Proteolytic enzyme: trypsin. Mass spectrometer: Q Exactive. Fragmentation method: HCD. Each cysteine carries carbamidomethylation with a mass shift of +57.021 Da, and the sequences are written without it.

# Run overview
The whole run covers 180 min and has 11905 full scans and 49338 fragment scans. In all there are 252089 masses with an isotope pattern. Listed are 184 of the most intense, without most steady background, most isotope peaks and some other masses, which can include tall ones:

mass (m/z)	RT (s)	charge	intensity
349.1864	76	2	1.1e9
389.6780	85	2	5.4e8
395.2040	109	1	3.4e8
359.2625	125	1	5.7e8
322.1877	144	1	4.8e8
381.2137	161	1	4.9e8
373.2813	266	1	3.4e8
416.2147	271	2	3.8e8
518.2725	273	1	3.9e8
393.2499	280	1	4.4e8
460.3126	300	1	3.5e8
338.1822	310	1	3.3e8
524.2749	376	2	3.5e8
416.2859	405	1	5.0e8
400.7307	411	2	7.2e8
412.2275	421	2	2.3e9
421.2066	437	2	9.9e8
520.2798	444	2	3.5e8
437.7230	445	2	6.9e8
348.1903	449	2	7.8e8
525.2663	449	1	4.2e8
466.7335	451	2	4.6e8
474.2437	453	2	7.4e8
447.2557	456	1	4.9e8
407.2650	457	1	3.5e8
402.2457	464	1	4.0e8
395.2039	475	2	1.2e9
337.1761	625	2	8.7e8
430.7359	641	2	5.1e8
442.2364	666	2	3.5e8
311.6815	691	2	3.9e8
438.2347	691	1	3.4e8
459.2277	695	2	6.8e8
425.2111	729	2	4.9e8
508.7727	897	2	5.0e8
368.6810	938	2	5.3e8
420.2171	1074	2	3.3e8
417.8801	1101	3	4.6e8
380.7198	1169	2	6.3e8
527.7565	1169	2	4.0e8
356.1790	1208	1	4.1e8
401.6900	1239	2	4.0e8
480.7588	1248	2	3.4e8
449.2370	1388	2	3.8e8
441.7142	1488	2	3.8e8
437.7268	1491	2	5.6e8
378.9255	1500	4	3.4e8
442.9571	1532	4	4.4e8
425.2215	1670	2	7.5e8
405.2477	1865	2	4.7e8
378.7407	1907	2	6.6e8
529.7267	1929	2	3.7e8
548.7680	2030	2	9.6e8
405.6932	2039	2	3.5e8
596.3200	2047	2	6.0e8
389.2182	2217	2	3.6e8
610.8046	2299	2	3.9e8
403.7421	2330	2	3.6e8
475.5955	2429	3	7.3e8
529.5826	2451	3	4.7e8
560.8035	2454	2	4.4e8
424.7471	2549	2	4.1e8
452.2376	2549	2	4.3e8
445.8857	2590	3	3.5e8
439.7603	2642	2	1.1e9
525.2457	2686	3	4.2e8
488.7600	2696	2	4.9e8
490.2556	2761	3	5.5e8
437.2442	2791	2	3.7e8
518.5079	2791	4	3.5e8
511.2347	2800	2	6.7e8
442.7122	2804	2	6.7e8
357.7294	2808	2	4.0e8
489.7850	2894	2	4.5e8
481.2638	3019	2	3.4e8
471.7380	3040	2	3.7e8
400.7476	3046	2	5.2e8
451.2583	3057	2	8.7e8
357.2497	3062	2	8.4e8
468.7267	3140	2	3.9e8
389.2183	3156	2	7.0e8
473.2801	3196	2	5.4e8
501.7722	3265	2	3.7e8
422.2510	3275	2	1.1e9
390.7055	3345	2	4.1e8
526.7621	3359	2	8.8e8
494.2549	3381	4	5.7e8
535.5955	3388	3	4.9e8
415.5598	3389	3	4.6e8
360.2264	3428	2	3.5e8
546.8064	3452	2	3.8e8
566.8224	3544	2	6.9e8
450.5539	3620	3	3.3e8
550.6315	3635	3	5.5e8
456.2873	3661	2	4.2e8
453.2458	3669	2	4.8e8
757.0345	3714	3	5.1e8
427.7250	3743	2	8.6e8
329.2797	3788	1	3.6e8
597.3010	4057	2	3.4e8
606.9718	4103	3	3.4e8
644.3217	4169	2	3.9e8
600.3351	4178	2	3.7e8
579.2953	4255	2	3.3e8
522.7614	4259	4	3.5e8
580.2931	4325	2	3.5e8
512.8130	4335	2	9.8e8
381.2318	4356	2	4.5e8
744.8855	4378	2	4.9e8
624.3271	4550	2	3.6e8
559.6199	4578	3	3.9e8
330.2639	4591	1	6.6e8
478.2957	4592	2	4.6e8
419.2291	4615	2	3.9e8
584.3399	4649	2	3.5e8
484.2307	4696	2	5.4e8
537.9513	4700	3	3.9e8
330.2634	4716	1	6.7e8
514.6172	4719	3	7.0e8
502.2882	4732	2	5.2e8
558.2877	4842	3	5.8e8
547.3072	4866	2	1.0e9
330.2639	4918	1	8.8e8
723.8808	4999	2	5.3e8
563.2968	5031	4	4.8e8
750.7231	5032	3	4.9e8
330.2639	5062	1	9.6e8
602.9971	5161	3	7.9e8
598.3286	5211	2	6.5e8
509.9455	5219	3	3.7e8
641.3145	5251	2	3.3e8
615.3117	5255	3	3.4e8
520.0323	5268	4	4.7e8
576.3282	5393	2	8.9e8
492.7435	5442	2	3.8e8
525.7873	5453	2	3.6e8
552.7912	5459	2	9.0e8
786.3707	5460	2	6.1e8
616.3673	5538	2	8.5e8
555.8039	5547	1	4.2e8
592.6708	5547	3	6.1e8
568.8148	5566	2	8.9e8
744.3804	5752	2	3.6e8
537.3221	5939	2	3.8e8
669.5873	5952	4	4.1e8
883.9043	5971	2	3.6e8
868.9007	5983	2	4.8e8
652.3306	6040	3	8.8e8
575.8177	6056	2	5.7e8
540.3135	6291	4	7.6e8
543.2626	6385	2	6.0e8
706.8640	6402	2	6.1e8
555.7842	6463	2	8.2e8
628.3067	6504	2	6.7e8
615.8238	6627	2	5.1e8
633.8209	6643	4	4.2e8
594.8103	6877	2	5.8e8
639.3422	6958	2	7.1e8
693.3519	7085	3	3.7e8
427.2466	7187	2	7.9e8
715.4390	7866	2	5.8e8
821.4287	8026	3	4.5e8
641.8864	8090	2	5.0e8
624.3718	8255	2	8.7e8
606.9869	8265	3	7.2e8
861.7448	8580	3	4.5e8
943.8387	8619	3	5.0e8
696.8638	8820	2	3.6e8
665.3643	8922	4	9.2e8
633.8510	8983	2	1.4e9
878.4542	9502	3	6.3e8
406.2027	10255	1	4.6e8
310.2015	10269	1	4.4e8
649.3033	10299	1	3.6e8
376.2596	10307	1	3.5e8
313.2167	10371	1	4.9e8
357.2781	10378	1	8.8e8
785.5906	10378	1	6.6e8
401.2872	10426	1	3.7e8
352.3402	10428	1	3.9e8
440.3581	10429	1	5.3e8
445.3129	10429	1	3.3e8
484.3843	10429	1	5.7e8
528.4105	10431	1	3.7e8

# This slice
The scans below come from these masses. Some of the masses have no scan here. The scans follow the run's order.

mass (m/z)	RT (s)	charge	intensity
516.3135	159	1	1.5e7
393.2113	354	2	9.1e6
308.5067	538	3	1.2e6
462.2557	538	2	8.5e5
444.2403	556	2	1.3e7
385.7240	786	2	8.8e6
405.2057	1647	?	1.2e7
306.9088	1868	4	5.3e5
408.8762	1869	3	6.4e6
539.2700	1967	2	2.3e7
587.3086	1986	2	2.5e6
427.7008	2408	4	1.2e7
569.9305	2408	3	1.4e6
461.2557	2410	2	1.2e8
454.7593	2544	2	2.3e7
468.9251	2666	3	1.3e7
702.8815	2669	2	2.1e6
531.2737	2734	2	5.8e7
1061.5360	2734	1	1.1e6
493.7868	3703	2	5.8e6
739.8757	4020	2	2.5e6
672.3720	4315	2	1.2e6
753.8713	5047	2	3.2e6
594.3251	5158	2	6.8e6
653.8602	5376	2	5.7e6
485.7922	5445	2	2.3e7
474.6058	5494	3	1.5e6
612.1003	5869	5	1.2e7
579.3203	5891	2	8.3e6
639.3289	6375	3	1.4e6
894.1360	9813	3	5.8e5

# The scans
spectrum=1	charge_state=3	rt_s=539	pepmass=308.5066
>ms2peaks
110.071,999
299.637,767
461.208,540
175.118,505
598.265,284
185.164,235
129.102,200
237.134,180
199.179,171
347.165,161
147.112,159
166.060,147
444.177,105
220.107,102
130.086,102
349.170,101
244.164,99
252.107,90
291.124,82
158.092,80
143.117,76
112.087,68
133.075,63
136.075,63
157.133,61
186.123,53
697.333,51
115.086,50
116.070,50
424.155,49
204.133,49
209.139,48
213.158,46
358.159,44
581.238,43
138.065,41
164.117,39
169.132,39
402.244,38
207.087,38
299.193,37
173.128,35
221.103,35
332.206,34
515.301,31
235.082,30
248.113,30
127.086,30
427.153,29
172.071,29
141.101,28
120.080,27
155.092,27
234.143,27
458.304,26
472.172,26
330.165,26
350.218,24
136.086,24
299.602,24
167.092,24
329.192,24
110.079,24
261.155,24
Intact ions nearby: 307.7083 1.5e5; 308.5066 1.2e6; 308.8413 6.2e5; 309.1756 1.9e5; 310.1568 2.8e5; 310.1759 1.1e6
Fragment matches:
175.12  y1
347.17  y3
461.21  y4
598.27  y5
299.64  y5(2+)
697.33  y6
349.17  y6(2+)
158.09  y1-NH3
444.18  y4-NH3
581.24  y5-NH3
291.12  y5-NH3(2+)
199.18  a2
172.07  internal-NG
185.16  internal-IV-CO
209.14  internal-VH-CO
213.16  internal-IV
237.13  internal-VH
252.11  internal-HN
350.22  internal-IVH
424.16  internal-HNGD
110.07  H immonium
112.09  R-NH3 immonium
Shortlist:
- IIVHNGDR (0.99)

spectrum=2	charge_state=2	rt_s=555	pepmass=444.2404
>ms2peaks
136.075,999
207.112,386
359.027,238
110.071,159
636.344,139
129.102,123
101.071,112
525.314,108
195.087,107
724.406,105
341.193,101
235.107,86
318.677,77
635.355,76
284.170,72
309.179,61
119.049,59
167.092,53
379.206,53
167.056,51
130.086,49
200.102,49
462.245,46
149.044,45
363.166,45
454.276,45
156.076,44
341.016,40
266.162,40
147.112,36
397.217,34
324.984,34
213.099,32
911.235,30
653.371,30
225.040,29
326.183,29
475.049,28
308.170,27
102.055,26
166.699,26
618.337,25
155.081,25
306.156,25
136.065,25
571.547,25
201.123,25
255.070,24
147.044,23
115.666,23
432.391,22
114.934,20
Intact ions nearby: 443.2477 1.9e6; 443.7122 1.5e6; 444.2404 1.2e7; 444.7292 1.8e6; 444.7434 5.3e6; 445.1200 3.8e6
Fragment matches:
147.11  y1
284.17  y2
341.19  y3
454.28  y4
525.31  y5
653.37  y6
724.41  y7
235.11  b2
363.17  b3
129.10  y1-H2O
130.09  y1-NH3
266.16  y2-H2O
636.34  y6-NH3
318.68  y6-NH3(2+)
207.11  a2
167.09  internal-GH-CO
195.09  internal-GH
200.10  internal-AQ
308.17  internal-LGH
379.21  internal-ALGH
101.07  Q immonium
110.07  H immonium
136.08  Y immonium
Shortlist:
- YAQALGHK (0.99)

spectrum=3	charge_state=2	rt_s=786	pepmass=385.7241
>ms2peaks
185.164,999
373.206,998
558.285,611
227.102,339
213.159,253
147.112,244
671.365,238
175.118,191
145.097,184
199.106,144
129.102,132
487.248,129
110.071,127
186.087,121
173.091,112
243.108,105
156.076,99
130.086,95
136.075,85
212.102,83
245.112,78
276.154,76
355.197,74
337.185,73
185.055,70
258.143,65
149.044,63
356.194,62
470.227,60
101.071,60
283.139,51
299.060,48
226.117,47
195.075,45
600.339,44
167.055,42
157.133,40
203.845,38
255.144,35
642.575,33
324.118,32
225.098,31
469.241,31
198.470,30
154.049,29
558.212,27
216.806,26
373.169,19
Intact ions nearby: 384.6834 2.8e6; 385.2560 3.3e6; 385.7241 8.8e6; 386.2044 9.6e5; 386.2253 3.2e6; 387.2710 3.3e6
Fragment matches:
147.11  y1
276.15  y2
373.21  y3
487.25  y4
558.29  y5
671.37  y6
213.16  b2
129.10  y1-H2O
130.09  y1-NH3
258.14  y2-H2O
355.20  y3-H2O
469.24  y4-H2O
470.23  y4-NH3
185.16  a2
186.09  internal-AN
199.11  internal-PE-CO
212.10  internal-NP
227.10  internal-PE
283.14  internal-ANP
Shortlist:
- VLANPEK (0.99)

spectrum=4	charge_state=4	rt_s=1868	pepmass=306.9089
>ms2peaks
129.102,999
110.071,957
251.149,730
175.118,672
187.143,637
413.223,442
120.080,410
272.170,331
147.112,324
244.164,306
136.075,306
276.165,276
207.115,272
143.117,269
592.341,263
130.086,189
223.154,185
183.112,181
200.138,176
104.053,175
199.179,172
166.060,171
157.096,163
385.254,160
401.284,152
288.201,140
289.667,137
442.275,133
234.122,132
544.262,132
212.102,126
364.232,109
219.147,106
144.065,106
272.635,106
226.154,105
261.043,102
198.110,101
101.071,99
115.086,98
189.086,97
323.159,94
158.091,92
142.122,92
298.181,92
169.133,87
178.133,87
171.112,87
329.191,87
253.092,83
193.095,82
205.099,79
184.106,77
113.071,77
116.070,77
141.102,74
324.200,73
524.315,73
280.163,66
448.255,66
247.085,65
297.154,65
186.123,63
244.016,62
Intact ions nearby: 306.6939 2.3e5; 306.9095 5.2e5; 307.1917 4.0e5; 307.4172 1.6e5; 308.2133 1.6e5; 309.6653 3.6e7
Fragment matches:
175.12  y1
276.17  y2
413.22  y3
207.12  y3(2+)
544.26  y4
272.64  y4(2+)
323.16  y5(2+)
251.15  b2
364.23  b3
158.09  y1-NH3
198.11  y3-H2O(2+)
223.15  a2
104.05  M immonium
110.07  H immonium
Shortlist:
- LHLTDTMHTR (0.99)

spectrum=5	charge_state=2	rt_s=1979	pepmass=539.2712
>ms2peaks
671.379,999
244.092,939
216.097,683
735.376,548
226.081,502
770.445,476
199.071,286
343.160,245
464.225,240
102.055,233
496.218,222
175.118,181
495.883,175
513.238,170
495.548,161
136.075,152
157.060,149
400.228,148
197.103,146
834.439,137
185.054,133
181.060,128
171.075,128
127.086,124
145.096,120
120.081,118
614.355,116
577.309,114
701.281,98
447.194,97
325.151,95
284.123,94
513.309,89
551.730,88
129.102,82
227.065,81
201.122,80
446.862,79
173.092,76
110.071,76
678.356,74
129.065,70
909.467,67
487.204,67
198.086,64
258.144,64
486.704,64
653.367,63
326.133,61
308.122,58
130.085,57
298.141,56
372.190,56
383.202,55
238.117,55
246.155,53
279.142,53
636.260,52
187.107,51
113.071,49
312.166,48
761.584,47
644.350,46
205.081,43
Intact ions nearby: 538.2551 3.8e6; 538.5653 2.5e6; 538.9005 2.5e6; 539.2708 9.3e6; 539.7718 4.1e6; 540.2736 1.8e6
Fragment matches:
175.12  y1
246.16  y2
464.23  y4
577.31  y5
678.36  y6
735.38  y7
834.44  y8
244.09  b2
343.16  b3
400.23  y4-CH4SO
447.19  y4-NH3
513.31  y5-CH4SO
614.36  y6-CH4SO
671.38  y7-CH4SO
770.45  y8-CH4SO
226.08  b2-H2O
227.07  b2-NH3
325.15  b3-H2O
326.13  b3-NH3
216.10  a2
258.14  internal-VGT
102.06  E immonium
Shortlist:
- NEVGTIAM[+15.9949]AR (0.99)

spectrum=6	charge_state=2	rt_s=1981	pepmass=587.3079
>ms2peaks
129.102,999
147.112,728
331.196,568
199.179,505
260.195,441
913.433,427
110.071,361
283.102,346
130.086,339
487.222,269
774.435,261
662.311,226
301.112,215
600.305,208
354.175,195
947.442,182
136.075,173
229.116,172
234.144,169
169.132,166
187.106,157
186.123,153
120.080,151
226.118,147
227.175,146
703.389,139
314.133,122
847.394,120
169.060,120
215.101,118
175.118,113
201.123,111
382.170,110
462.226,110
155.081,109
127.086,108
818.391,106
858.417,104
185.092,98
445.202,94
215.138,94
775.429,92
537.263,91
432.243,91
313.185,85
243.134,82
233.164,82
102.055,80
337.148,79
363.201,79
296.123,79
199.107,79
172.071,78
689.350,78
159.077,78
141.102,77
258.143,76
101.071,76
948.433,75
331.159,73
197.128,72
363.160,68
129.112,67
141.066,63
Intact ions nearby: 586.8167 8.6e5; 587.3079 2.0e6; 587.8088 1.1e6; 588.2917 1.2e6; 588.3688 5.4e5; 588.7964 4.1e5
Fragment matches:
147.11  y1
234.14  y2
331.20  y3
432.24  y4
703.39  y7
774.44  y8
301.11  b3
129.10  y1-H2O
130.09  y1-NH3
313.19  y3-H2O
169.06  b2-H2O
283.10  b3-H2O
382.17  b4-H2O
102.06  a1
159.08  a2
Shortlist:
- EGNVATGLTPSK (0.99)

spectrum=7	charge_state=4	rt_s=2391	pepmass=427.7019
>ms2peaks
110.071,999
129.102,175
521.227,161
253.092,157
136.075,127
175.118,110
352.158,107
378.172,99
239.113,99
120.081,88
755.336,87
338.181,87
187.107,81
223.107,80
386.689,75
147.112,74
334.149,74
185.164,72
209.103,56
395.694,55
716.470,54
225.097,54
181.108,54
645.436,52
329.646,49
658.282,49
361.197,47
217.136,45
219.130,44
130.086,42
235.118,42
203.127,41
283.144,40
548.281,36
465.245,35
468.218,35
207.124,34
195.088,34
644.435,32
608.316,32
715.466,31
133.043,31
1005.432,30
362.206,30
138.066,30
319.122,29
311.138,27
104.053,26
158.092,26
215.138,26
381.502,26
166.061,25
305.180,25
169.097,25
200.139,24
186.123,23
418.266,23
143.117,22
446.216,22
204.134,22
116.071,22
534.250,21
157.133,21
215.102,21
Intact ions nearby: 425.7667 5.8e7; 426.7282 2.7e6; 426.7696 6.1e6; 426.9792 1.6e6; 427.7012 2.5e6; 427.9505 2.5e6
Fragment matches:
175.12  y1
361.20  y2
521.23  y3
658.28  y4
329.65  y4(2+)
755.34  y5
378.17  y5(2+)
1005.43  y7
381.50  y8(3+)
253.09  b2
352.16  b3
465.25  b4
235.12  b6(3+)
395.69  b7(2+)
158.09  y1-NH3
334.15  b3-H2O
548.28  b5-H2O
386.69  b7-H2O(2+)
468.22  b8-H2O(2+)
225.10  a2
187.11  internal-DV-CO
215.10  internal-DV
215.14  internal-IT
239.11  internal-TH
110.07  H immonium
133.04  C(cam) immonium
136.08  Y immonium
Shortlist:
- HDVITHSYPHCWR (0.99)

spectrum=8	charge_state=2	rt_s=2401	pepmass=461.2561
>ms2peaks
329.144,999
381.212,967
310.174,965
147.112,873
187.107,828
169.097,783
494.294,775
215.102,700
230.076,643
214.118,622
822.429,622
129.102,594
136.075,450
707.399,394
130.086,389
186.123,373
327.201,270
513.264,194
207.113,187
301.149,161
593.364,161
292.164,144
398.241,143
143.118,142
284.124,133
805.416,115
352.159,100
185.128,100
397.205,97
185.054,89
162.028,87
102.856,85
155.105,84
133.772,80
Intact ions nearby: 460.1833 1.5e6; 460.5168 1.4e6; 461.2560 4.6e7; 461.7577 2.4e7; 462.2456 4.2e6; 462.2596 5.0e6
Fragment matches:
147.11  y1
310.17  y2
381.21  y3
494.29  y4
593.36  y5
707.40  y6
822.43  y7
215.10  b2
329.14  b3
129.10  y1-H2O
130.09  y1-NH3
292.16  y2-H2O
805.42  y7-NH3
187.11  a2
301.15  a3
185.13  internal-IA
186.12  internal-NV-CO
214.12  internal-NV
230.08  internal-DN
327.20  internal-NVI
398.24  internal-NVIA
136.08  Y immonium
Shortlist:
- VDNVIAYK (0.99)

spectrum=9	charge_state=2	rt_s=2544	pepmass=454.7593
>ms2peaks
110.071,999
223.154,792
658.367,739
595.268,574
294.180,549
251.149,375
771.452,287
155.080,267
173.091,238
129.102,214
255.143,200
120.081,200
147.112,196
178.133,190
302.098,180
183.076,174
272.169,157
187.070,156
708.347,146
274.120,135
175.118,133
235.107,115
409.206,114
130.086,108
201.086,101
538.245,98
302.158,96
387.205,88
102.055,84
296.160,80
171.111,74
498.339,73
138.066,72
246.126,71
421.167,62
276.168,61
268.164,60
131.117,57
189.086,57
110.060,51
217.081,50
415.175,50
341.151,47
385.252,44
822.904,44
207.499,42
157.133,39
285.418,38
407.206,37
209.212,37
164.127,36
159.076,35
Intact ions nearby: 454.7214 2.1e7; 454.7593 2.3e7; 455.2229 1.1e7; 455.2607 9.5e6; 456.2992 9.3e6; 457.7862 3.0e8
Fragment matches:
175.12  y1
272.17  y2
385.25  y3
498.34  y4
658.37  y5
771.45  y6
251.15  b2
255.14  y2-NH3
223.15  a2
246.13  internal-IC-CO
274.12  internal-IC
387.21  internal-ICL
110.07  H immonium
Shortlist:
- HICLIPR (0.99)

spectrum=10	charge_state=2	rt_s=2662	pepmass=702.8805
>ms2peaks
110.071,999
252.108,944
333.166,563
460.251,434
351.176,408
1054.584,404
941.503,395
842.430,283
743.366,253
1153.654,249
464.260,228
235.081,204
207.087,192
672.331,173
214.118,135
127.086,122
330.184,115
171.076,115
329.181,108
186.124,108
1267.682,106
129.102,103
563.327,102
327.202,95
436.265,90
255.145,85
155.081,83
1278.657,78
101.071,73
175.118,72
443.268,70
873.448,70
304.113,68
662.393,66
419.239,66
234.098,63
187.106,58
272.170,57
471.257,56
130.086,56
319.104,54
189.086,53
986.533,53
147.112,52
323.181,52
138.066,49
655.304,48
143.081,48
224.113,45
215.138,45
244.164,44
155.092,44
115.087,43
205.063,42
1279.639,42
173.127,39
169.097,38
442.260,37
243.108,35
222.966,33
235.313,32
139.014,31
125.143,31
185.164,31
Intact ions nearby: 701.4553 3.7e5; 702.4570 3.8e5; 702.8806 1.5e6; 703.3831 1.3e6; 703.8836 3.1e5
Fragment matches:
175.12  y1
272.17  y2
460.25  y4
672.33  y6
743.37  y7
842.43  y8
941.50  y9
471.26  y9(2+)
1054.58  y10
1153.65  y11
1267.68  y12
252.11  b2
351.18  b3
464.26  b4
563.33  b5
662.39  b6
255.15  y2-NH3
655.30  y6-NH3
234.10  b2-H2O
235.08  b2-NH3
333.17  b3-H2O
224.11  a2
323.18  a3
436.27  a4
169.10  internal-AP
171.08  internal-TS-H2O
186.12  internal-NV-CO
189.09  internal-TS
214.12  internal-NV
304.11  internal-DTS
327.20  internal-NVI
110.07  H immonium
Shortlist:
- HNVIVVAPDTSPR (0.99)

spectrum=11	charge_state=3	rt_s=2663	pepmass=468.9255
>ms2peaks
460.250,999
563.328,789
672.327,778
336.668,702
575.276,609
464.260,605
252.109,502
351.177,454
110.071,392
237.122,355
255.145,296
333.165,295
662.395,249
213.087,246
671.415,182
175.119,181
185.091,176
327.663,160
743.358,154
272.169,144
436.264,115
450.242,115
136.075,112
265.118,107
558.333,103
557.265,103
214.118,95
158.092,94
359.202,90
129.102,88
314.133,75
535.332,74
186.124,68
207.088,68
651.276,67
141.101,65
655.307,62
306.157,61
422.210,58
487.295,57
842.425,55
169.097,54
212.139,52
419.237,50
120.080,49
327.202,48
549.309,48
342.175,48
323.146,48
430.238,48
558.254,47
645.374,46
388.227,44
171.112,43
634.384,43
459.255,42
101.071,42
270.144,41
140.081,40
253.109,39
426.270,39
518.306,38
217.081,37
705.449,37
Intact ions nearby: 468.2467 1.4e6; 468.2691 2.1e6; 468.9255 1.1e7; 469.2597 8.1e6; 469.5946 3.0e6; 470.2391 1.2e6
The same neutral mass as scan 10, in a different charge state and at about the same time. Recurring here: scan 10's b5, b6, y1, y2, y4, y6, y7 and y8.
Fragment matches:
175.12  y1
272.17  y2
359.20  y3
460.25  y4
575.28  y5
672.33  y6
336.67  y6(2+)
743.36  y7
842.43  y8
252.11  b2
351.18  b3
464.26  b4
563.33  b5
662.40  b6
158.09  y1-NH3
255.15  y2-NH3
342.18  y3-NH3
557.27  y5-H2O
558.25  y5-NH3
655.31  y6-NH3
327.66  y6-H2O(2+)
333.17  b3-H2O
645.37  b6-NH3
436.26  a4
535.33  a5
141.10  internal-AP-CO
169.10  internal-AP
171.11  internal-VA
185.09  internal-SP
186.12  internal-NV-CO
213.09  internal-PD
214.12  internal-NV
217.08  internal-DT
314.13  internal-PDT
327.20  internal-NVI
426.27  internal-NVIV
110.07  H immonium
Shortlist:
- HNVIVVAPDTSPR (0.99)

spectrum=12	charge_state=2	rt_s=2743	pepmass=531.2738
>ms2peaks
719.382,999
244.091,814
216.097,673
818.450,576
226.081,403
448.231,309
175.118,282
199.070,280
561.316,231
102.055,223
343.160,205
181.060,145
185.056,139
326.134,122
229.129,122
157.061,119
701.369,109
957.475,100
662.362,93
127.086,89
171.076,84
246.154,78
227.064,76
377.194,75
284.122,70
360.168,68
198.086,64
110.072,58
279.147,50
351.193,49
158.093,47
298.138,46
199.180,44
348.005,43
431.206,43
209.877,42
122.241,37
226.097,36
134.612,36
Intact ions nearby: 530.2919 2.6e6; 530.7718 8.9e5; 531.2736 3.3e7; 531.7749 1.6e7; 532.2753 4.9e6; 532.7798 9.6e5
Relative to scan 5, this peptide measures about 15.99 Da lighter. Recurring here: scan 5's b2, b3, y1 and y2. Shifted by that mass: scan 5's y4 to 448.23, y5 to 561.32, y6 to 662.36, y7 to 719.38, y8 to 818.45.
Fragment matches:
175.12  y1
246.15  y2
377.19  y3
448.23  y4
561.32  y5
662.36  y6
719.38  y7
818.45  y8
244.09  b2
343.16  b3
158.09  y1-NH3
229.13  y2-NH3
360.17  y3-NH3
431.21  y4-NH3
701.37  y7-H2O
351.19  y7-H2O(2+)
226.08  b2-H2O
227.06  b2-NH3
326.13  b3-NH3
216.10  a2
102.06  E immonium
Shortlist:
- NEVGTIAMAR (0.99)

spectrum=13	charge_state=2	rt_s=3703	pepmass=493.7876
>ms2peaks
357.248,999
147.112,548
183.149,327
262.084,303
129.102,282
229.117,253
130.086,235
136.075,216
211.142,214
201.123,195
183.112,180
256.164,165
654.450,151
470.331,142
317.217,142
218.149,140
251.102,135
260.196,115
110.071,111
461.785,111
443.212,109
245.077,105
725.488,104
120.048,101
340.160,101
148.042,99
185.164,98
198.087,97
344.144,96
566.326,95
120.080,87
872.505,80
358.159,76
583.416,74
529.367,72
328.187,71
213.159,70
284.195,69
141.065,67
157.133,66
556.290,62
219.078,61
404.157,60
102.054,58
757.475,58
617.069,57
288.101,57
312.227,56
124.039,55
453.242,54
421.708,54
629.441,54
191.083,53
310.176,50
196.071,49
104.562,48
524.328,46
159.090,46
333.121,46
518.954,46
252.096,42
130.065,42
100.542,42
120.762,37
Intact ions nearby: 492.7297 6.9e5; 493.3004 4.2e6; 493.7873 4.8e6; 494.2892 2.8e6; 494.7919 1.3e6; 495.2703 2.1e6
Fragment matches:
147.11  y1
260.20  y2
357.25  y3
470.33  y4
583.42  y5
654.45  y6
725.49  y7
262.08  b3
333.12  b4
404.16  b5
129.10  y1-H2O
130.09  y1-NH3
198.09  b3-CH4SO
340.16  b5-CH4SO
453.24  b6-CH4SO
566.33  b7-CH4SO
461.79  precursor-CH4SO(2+)
256.16  internal-AAL
Shortlist:
- GGM[+15.9949]AALIPIK (0.99)

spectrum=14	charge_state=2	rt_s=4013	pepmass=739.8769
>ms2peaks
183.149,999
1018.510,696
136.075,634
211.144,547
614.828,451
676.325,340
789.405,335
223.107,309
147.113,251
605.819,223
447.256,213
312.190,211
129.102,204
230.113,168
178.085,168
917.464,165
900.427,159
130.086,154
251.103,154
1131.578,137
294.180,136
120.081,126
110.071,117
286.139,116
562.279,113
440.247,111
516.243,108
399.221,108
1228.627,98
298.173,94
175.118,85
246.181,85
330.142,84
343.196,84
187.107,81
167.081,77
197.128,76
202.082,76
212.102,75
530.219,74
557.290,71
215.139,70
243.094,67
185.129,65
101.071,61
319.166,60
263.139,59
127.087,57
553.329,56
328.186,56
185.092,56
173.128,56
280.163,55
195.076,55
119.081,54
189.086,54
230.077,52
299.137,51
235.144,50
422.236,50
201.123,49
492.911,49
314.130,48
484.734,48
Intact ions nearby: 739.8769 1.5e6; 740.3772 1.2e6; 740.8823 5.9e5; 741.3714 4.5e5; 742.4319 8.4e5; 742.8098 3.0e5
Fragment matches:
147.11  y1
246.18  y2
447.26  y4
676.33  y6
789.41  y7
1018.51  y9
614.83  y11(2+)
251.10  b2
562.28  b5
917.46  b8
129.10  y1-H2O
130.09  y1-NH3
343.20  y3-NH3
900.43  y8-NH3
557.29  y10-H2O(2+)
605.82  y11-H2O(2+)
330.14  b3-H2O
223.11  a2
167.08  internal-SP-H2O
183.15  internal-PL-CO
185.09  internal-SP
197.13  internal-LT-H2O
202.08  internal-SN
211.14  internal-PL
212.10  internal-TQ-H2O
215.14  internal-LT
230.08  internal-ND
230.11  internal-TQ
280.16  internal-SPL-H2O
294.18  internal-PLT-H2O
298.17  internal-SPL
312.19  internal-PLT
399.22  internal-SPLT
440.25  internal-PLTQ
553.33  internal-PLTQI
101.07  Q immonium
136.08  Y immonium
Shortlist:
- YSPLTQINDSNVK (0.99)

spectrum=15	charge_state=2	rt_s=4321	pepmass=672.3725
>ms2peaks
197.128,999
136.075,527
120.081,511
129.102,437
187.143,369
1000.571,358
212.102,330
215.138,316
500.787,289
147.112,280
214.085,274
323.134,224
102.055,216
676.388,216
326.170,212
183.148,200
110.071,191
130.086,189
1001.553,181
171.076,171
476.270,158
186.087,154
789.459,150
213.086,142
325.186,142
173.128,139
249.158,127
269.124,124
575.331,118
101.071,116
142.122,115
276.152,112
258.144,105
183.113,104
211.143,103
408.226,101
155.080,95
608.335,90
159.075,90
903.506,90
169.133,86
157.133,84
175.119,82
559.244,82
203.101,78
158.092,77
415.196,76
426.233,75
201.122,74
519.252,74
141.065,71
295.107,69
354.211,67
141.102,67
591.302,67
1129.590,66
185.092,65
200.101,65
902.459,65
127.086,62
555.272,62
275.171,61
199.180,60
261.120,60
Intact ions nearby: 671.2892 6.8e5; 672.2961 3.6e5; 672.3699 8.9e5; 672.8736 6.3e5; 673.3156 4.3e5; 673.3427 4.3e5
Fragment matches:
147.11  y1
276.15  y2
476.27  y4
575.33  y5
676.39  y6
789.46  y7
903.51  y8
1000.57  y9
500.79  y9(2+)
1129.59  y10
215.14  b2
555.27  b5
129.10  y1-H2O
130.09  y1-NH3
258.14  y2-H2O
197.13  b2-H2O
326.17  b3-H2O
187.14  a2
325.19  internal-PNL
426.23  internal-PNLT
102.06  E immonium
Shortlist:
- ITEPNLTVTVEK (0.99)

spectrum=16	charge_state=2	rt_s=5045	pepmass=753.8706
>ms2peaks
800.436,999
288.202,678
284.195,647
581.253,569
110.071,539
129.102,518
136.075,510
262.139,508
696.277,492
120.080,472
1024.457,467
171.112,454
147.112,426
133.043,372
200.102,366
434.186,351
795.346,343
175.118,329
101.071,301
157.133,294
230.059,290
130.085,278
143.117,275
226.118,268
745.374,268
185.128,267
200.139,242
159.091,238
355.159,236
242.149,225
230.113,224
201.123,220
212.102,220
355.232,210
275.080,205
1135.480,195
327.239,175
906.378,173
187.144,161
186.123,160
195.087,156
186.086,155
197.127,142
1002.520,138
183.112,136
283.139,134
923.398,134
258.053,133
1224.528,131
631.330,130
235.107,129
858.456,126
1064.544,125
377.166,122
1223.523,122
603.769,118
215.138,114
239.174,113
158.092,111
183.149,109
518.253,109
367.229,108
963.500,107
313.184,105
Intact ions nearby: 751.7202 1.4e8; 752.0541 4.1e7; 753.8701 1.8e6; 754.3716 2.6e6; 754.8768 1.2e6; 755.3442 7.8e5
Fragment matches:
147.11  y1
262.14  y2
377.17  y3
434.19  y4
581.25  y5
696.28  y6
795.35  y7
923.40  y8
1024.46  y9
171.11  b2
284.20  b3
355.23  b4
129.10  y1-H2O
130.09  y1-NH3
906.38  y8-NH3
1135.48  y10-NH3
603.77  y11-NH3(2+)
143.12  a2
327.24  a4
242.15  internal-GIA
313.18  internal-IAQ
101.07  Q immonium
120.08  F immonium
Shortlist:
- LGIAQTQVDFGDDK (0.99)

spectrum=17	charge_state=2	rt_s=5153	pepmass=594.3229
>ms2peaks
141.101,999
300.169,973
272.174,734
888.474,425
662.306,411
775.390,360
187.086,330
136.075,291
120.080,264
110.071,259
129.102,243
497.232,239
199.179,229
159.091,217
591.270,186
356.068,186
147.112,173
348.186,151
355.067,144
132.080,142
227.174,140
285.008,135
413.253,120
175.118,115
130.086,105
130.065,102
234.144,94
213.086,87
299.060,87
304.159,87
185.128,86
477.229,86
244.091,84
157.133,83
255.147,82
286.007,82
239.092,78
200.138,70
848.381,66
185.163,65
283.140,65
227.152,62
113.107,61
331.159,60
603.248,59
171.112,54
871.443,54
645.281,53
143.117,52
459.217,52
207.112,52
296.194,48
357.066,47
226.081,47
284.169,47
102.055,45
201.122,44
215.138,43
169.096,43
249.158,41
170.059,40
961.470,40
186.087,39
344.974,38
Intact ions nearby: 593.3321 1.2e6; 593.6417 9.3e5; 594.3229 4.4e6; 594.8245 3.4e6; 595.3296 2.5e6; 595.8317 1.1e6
Fragment matches:
147.11  y1
234.14  y2
348.19  y3
477.23  y4
591.27  y5
662.31  y6
775.39  y7
888.47  y8
300.17  b2
413.25  b3
129.10  y1-H2O
130.09  y1-NH3
331.16  y3-NH3
459.22  y4-H2O
645.28  y6-NH3
871.44  y8-NH3
272.17  a2
157.13  internal-IA-CO
185.13  internal-IA
186.09  internal-AN
199.18  internal-LI-CO
226.08  internal-NE-H2O
227.17  internal-LI
244.09  internal-NE
102.06  E immonium
159.09  W immonium
Shortlist:
- LWLIANENSK (0.99)

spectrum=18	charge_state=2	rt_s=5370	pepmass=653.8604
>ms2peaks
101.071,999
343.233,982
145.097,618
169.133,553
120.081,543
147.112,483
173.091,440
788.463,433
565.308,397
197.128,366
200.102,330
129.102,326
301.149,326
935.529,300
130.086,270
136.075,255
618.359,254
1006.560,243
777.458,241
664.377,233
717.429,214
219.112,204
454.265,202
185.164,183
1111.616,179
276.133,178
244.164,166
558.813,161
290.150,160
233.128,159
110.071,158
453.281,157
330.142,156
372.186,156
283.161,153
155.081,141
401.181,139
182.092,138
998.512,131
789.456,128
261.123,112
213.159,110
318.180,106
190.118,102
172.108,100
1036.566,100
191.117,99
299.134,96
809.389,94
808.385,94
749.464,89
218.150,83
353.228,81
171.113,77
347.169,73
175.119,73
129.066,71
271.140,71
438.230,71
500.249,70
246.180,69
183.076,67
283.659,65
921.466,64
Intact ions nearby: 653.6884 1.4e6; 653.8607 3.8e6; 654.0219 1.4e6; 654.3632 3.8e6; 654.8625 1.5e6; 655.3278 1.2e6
Fragment matches:
147.11  y1
246.18  y2
343.23  y3
618.36  y5
717.43  y6
788.46  y7
935.53  y8
1006.56  y9
173.09  b2
301.15  b3
372.19  b4
129.10  y1-H2O
130.09  y1-NH3
453.28  y4-H2O
454.27  y4-NH3
155.08  b2-H2O
145.10  a2
169.13  internal-PV-CO
171.11  internal-AV
172.11  internal-AQ-CO
191.12  internal-AF-CO
197.13  internal-PV
200.10  internal-AQ
219.11  internal-AF
271.14  internal-AQA
276.13  internal-FQ
290.15  internal-AFA
318.18  internal-FAV
347.17  internal-QAF
101.07  Q immonium
120.08  F immonium
Shortlist:
- TAQAFAVFQPVK (0.99)

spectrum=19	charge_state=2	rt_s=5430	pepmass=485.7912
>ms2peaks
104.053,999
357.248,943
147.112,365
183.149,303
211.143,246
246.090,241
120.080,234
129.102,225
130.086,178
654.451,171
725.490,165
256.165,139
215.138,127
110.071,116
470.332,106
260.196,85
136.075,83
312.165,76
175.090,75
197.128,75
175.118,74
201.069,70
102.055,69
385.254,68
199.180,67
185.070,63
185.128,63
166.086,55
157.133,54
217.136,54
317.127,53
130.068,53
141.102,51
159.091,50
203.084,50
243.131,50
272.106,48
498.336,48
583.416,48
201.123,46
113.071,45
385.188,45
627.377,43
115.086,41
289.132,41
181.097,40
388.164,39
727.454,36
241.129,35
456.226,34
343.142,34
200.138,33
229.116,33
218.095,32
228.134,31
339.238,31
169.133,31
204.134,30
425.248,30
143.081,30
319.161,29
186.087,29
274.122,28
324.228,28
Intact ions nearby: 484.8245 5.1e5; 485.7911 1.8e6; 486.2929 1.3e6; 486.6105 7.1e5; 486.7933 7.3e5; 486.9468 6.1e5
Compared with scan 13, this peptide measures about 15.99 Da lighter. The peaks in common include that scan's y1, y2, y3, y4, y5, y6 and y7. Moved by the same mass: that scan's b3 to 246.09, b4 to 317.13, b5 to 388.16.
Fragment matches:
147.11  y1
260.20  y2
357.25  y3
470.33  y4
583.42  y5
654.45  y6
725.49  y7
246.09  b3
317.13  b4
388.16  b5
129.10  y1-H2O
130.09  y1-NH3
339.24  y3-H2O
218.10  a3
289.13  a4
115.09  internal-AA-CO
143.08  internal-AA
157.13  internal-AL-CO
175.09  internal-MA-CO
183.15  internal-IP-CO
185.13  internal-AL
203.08  internal-MA
211.14  internal-IP
256.17  internal-AAL
274.12  internal-MAA
324.23  internal-LIP
104.05  M immonium
Shortlist:
- GGMAALIPIK (0.99)

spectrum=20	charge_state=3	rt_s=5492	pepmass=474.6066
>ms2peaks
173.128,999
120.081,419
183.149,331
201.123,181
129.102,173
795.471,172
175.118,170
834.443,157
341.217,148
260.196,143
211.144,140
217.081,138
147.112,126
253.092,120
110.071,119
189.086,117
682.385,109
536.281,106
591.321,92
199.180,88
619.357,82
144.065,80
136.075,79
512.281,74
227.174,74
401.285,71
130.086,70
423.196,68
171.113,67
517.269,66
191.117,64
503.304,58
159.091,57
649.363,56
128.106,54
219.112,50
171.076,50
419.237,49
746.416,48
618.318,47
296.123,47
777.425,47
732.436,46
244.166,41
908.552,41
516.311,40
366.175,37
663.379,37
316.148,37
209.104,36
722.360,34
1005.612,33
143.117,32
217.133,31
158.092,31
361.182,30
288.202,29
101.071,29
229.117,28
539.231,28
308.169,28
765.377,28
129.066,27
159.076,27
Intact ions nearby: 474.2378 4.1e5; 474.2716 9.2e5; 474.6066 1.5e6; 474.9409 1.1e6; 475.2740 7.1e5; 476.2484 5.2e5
Fragment matches:
147.11  y1
260.20  y2
512.28  y4
682.39  y6
795.47  y7
908.55  y8
1005.61  y9
503.30  y9(2+)
201.12  b2
316.15  b3
129.10  y1-H2O
130.09  y1-NH3
173.13  a2
308.17  internal-GIH
366.18  internal-IHD
423.20  internal-GIHD
110.07  H immonium
Shortlist:
- SLDTPILGIHDIK (0.99)

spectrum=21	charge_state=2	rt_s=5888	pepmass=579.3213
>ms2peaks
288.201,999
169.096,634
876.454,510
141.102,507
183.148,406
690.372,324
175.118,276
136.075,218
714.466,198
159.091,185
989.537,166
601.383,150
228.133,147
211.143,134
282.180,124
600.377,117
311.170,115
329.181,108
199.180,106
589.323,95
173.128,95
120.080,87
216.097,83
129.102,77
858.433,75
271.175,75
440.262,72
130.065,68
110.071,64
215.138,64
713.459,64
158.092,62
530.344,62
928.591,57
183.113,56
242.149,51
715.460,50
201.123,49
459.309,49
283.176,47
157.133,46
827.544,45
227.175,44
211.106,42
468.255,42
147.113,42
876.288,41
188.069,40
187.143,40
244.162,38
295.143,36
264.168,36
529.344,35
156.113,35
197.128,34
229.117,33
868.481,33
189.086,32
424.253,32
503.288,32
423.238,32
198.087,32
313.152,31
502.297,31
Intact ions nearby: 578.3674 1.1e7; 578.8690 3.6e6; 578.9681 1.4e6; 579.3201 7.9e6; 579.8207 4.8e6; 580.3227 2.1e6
Fragment matches:
175.12  y1
288.20  y2
502.30  y4
589.32  y5
690.37  y6
876.45  y7
989.54  y8
169.10  b2
282.18  b3
468.26  b4
158.09  y1-NH3
271.18  y2-NH3
264.17  b3-H2O
141.10  a2
440.26  a4
183.15  internal-PI-CO
189.09  internal-TS
201.12  internal-DL-CO
211.14  internal-PI
229.12  internal-DL
159.09  W immonium
Shortlist:
- APIWTSVDLR (0.99)

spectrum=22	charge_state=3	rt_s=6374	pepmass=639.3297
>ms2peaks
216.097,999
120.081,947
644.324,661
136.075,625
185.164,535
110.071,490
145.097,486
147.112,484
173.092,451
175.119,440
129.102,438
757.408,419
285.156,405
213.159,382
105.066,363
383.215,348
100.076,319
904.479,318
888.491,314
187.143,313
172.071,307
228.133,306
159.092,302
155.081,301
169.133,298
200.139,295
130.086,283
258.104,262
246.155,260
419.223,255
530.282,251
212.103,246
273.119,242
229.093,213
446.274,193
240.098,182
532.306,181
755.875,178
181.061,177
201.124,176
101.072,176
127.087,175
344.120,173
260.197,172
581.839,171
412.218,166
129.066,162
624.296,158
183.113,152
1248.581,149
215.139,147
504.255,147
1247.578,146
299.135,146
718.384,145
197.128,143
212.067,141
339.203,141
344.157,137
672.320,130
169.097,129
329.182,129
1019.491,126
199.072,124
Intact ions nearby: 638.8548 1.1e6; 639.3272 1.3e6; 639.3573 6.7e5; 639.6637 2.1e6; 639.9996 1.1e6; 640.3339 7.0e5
Fragment matches:
175.12  y1
246.16  y2
383.22  y3
530.28  y4
644.32  y5
757.41  y6
904.48  y7
1019.49  y8
1247.58  y10
624.30  y10(2+)
173.09  b2
344.16  b4
672.32  y11-NH3(2+)
155.08  b2-H2O
212.10  b3-H2O
145.10  a2
273.12  internal-TGN
285.16  internal-GNL
344.12  internal-NND
110.07  H immonium
120.08  F immonium
1248.58  y10 M+1
Shortlist:
- ATGNLVINNDFINFHAR (0.99)

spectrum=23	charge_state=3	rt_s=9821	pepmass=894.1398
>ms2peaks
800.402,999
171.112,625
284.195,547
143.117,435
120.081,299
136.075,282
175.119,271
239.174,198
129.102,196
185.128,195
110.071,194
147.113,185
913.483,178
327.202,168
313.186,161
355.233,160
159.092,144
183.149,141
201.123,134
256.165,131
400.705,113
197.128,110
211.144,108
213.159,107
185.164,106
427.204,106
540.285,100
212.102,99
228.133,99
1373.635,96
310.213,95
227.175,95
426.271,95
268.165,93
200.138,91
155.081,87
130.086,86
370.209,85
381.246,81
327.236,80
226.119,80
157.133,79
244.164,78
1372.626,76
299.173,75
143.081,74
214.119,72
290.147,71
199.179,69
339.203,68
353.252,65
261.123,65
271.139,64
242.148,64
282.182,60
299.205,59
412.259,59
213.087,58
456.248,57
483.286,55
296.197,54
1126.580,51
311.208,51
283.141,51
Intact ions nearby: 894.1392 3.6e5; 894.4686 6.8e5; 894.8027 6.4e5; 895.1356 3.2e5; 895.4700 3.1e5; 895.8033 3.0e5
Fragment matches:
175.12  y1
290.15  y2
427.20  y3
540.29  y4
800.40  y6
400.71  y6(2+)
913.48  y7
1126.58  y9
171.11  b2
284.20  b3
355.23  b4
426.27  b5
483.29  b6
143.12  a2
327.24  a4
143.08  internal-AA
155.08  internal-GP
157.13  internal-LA-CO
183.15  internal-PI-CO
185.13  internal-LA
185.16  internal-VL-CO
211.14  internal-PI
213.16  internal-VL
214.12  internal-NV
226.12  internal-AGP
256.17  internal-LAA
261.12  internal-PY
268.17  internal-GPI
299.17  internal-QAV
310.21  internal-VIP
313.19  internal-LAAG
327.20  internal-NVI
339.20  internal-AGPI
381.25  internal-PIGL
110.07  H immonium
136.08  Y immonium
Shortlist:
- AVLAAGPIGLMQAVM[+15.9949]DNVIPYIHDR (0.65)
- AVLAAGPIGLM[+15.9949]QAVMDNVIPYIHDR (0.30)
The doubt is over which residue is modified.

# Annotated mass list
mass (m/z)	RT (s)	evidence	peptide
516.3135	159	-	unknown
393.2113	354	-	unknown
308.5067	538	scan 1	IIVHNGDR
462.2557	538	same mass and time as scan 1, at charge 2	IIVHNGDR
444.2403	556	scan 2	YAQALGHK
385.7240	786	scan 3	VLANPEK
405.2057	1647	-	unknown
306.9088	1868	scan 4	LHLTDTMHTR
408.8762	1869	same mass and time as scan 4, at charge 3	LHLTDTMHTR
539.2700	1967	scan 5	NEVGTIAM[+15.9949]AR
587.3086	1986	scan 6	EGNVATGLTPSK
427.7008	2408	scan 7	HDVITHSYPHCWR
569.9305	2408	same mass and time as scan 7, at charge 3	HDVITHSYPHCWR
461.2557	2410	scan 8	VDNVIAYK
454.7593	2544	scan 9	HICLIPR
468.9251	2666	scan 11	HNVIVVAPDTSPR
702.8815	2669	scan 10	HNVIVVAPDTSPR
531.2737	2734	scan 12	NEVGTIAMAR
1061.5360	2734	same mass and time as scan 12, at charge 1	NEVGTIAMAR
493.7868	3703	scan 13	GGM[+15.9949]AALIPIK
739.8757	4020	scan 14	YSPLTQINDSNVK
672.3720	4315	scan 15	ITEPNLTVTVEK
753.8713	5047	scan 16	LGIAQTQVDFGDDK
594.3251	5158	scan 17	LWLIANENSK
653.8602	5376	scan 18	TAQAFAVFQPVK
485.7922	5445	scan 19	GGMAALIPIK
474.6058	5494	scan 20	SLDTPILGIHDIK
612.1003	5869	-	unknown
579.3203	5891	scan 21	APIWTSVDLR
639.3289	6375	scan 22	ATGNLVINNDFINFHAR
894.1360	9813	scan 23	AVLAAGPIGLMQAVM[+15.9949]DNVIPYIHDR (site uncertain)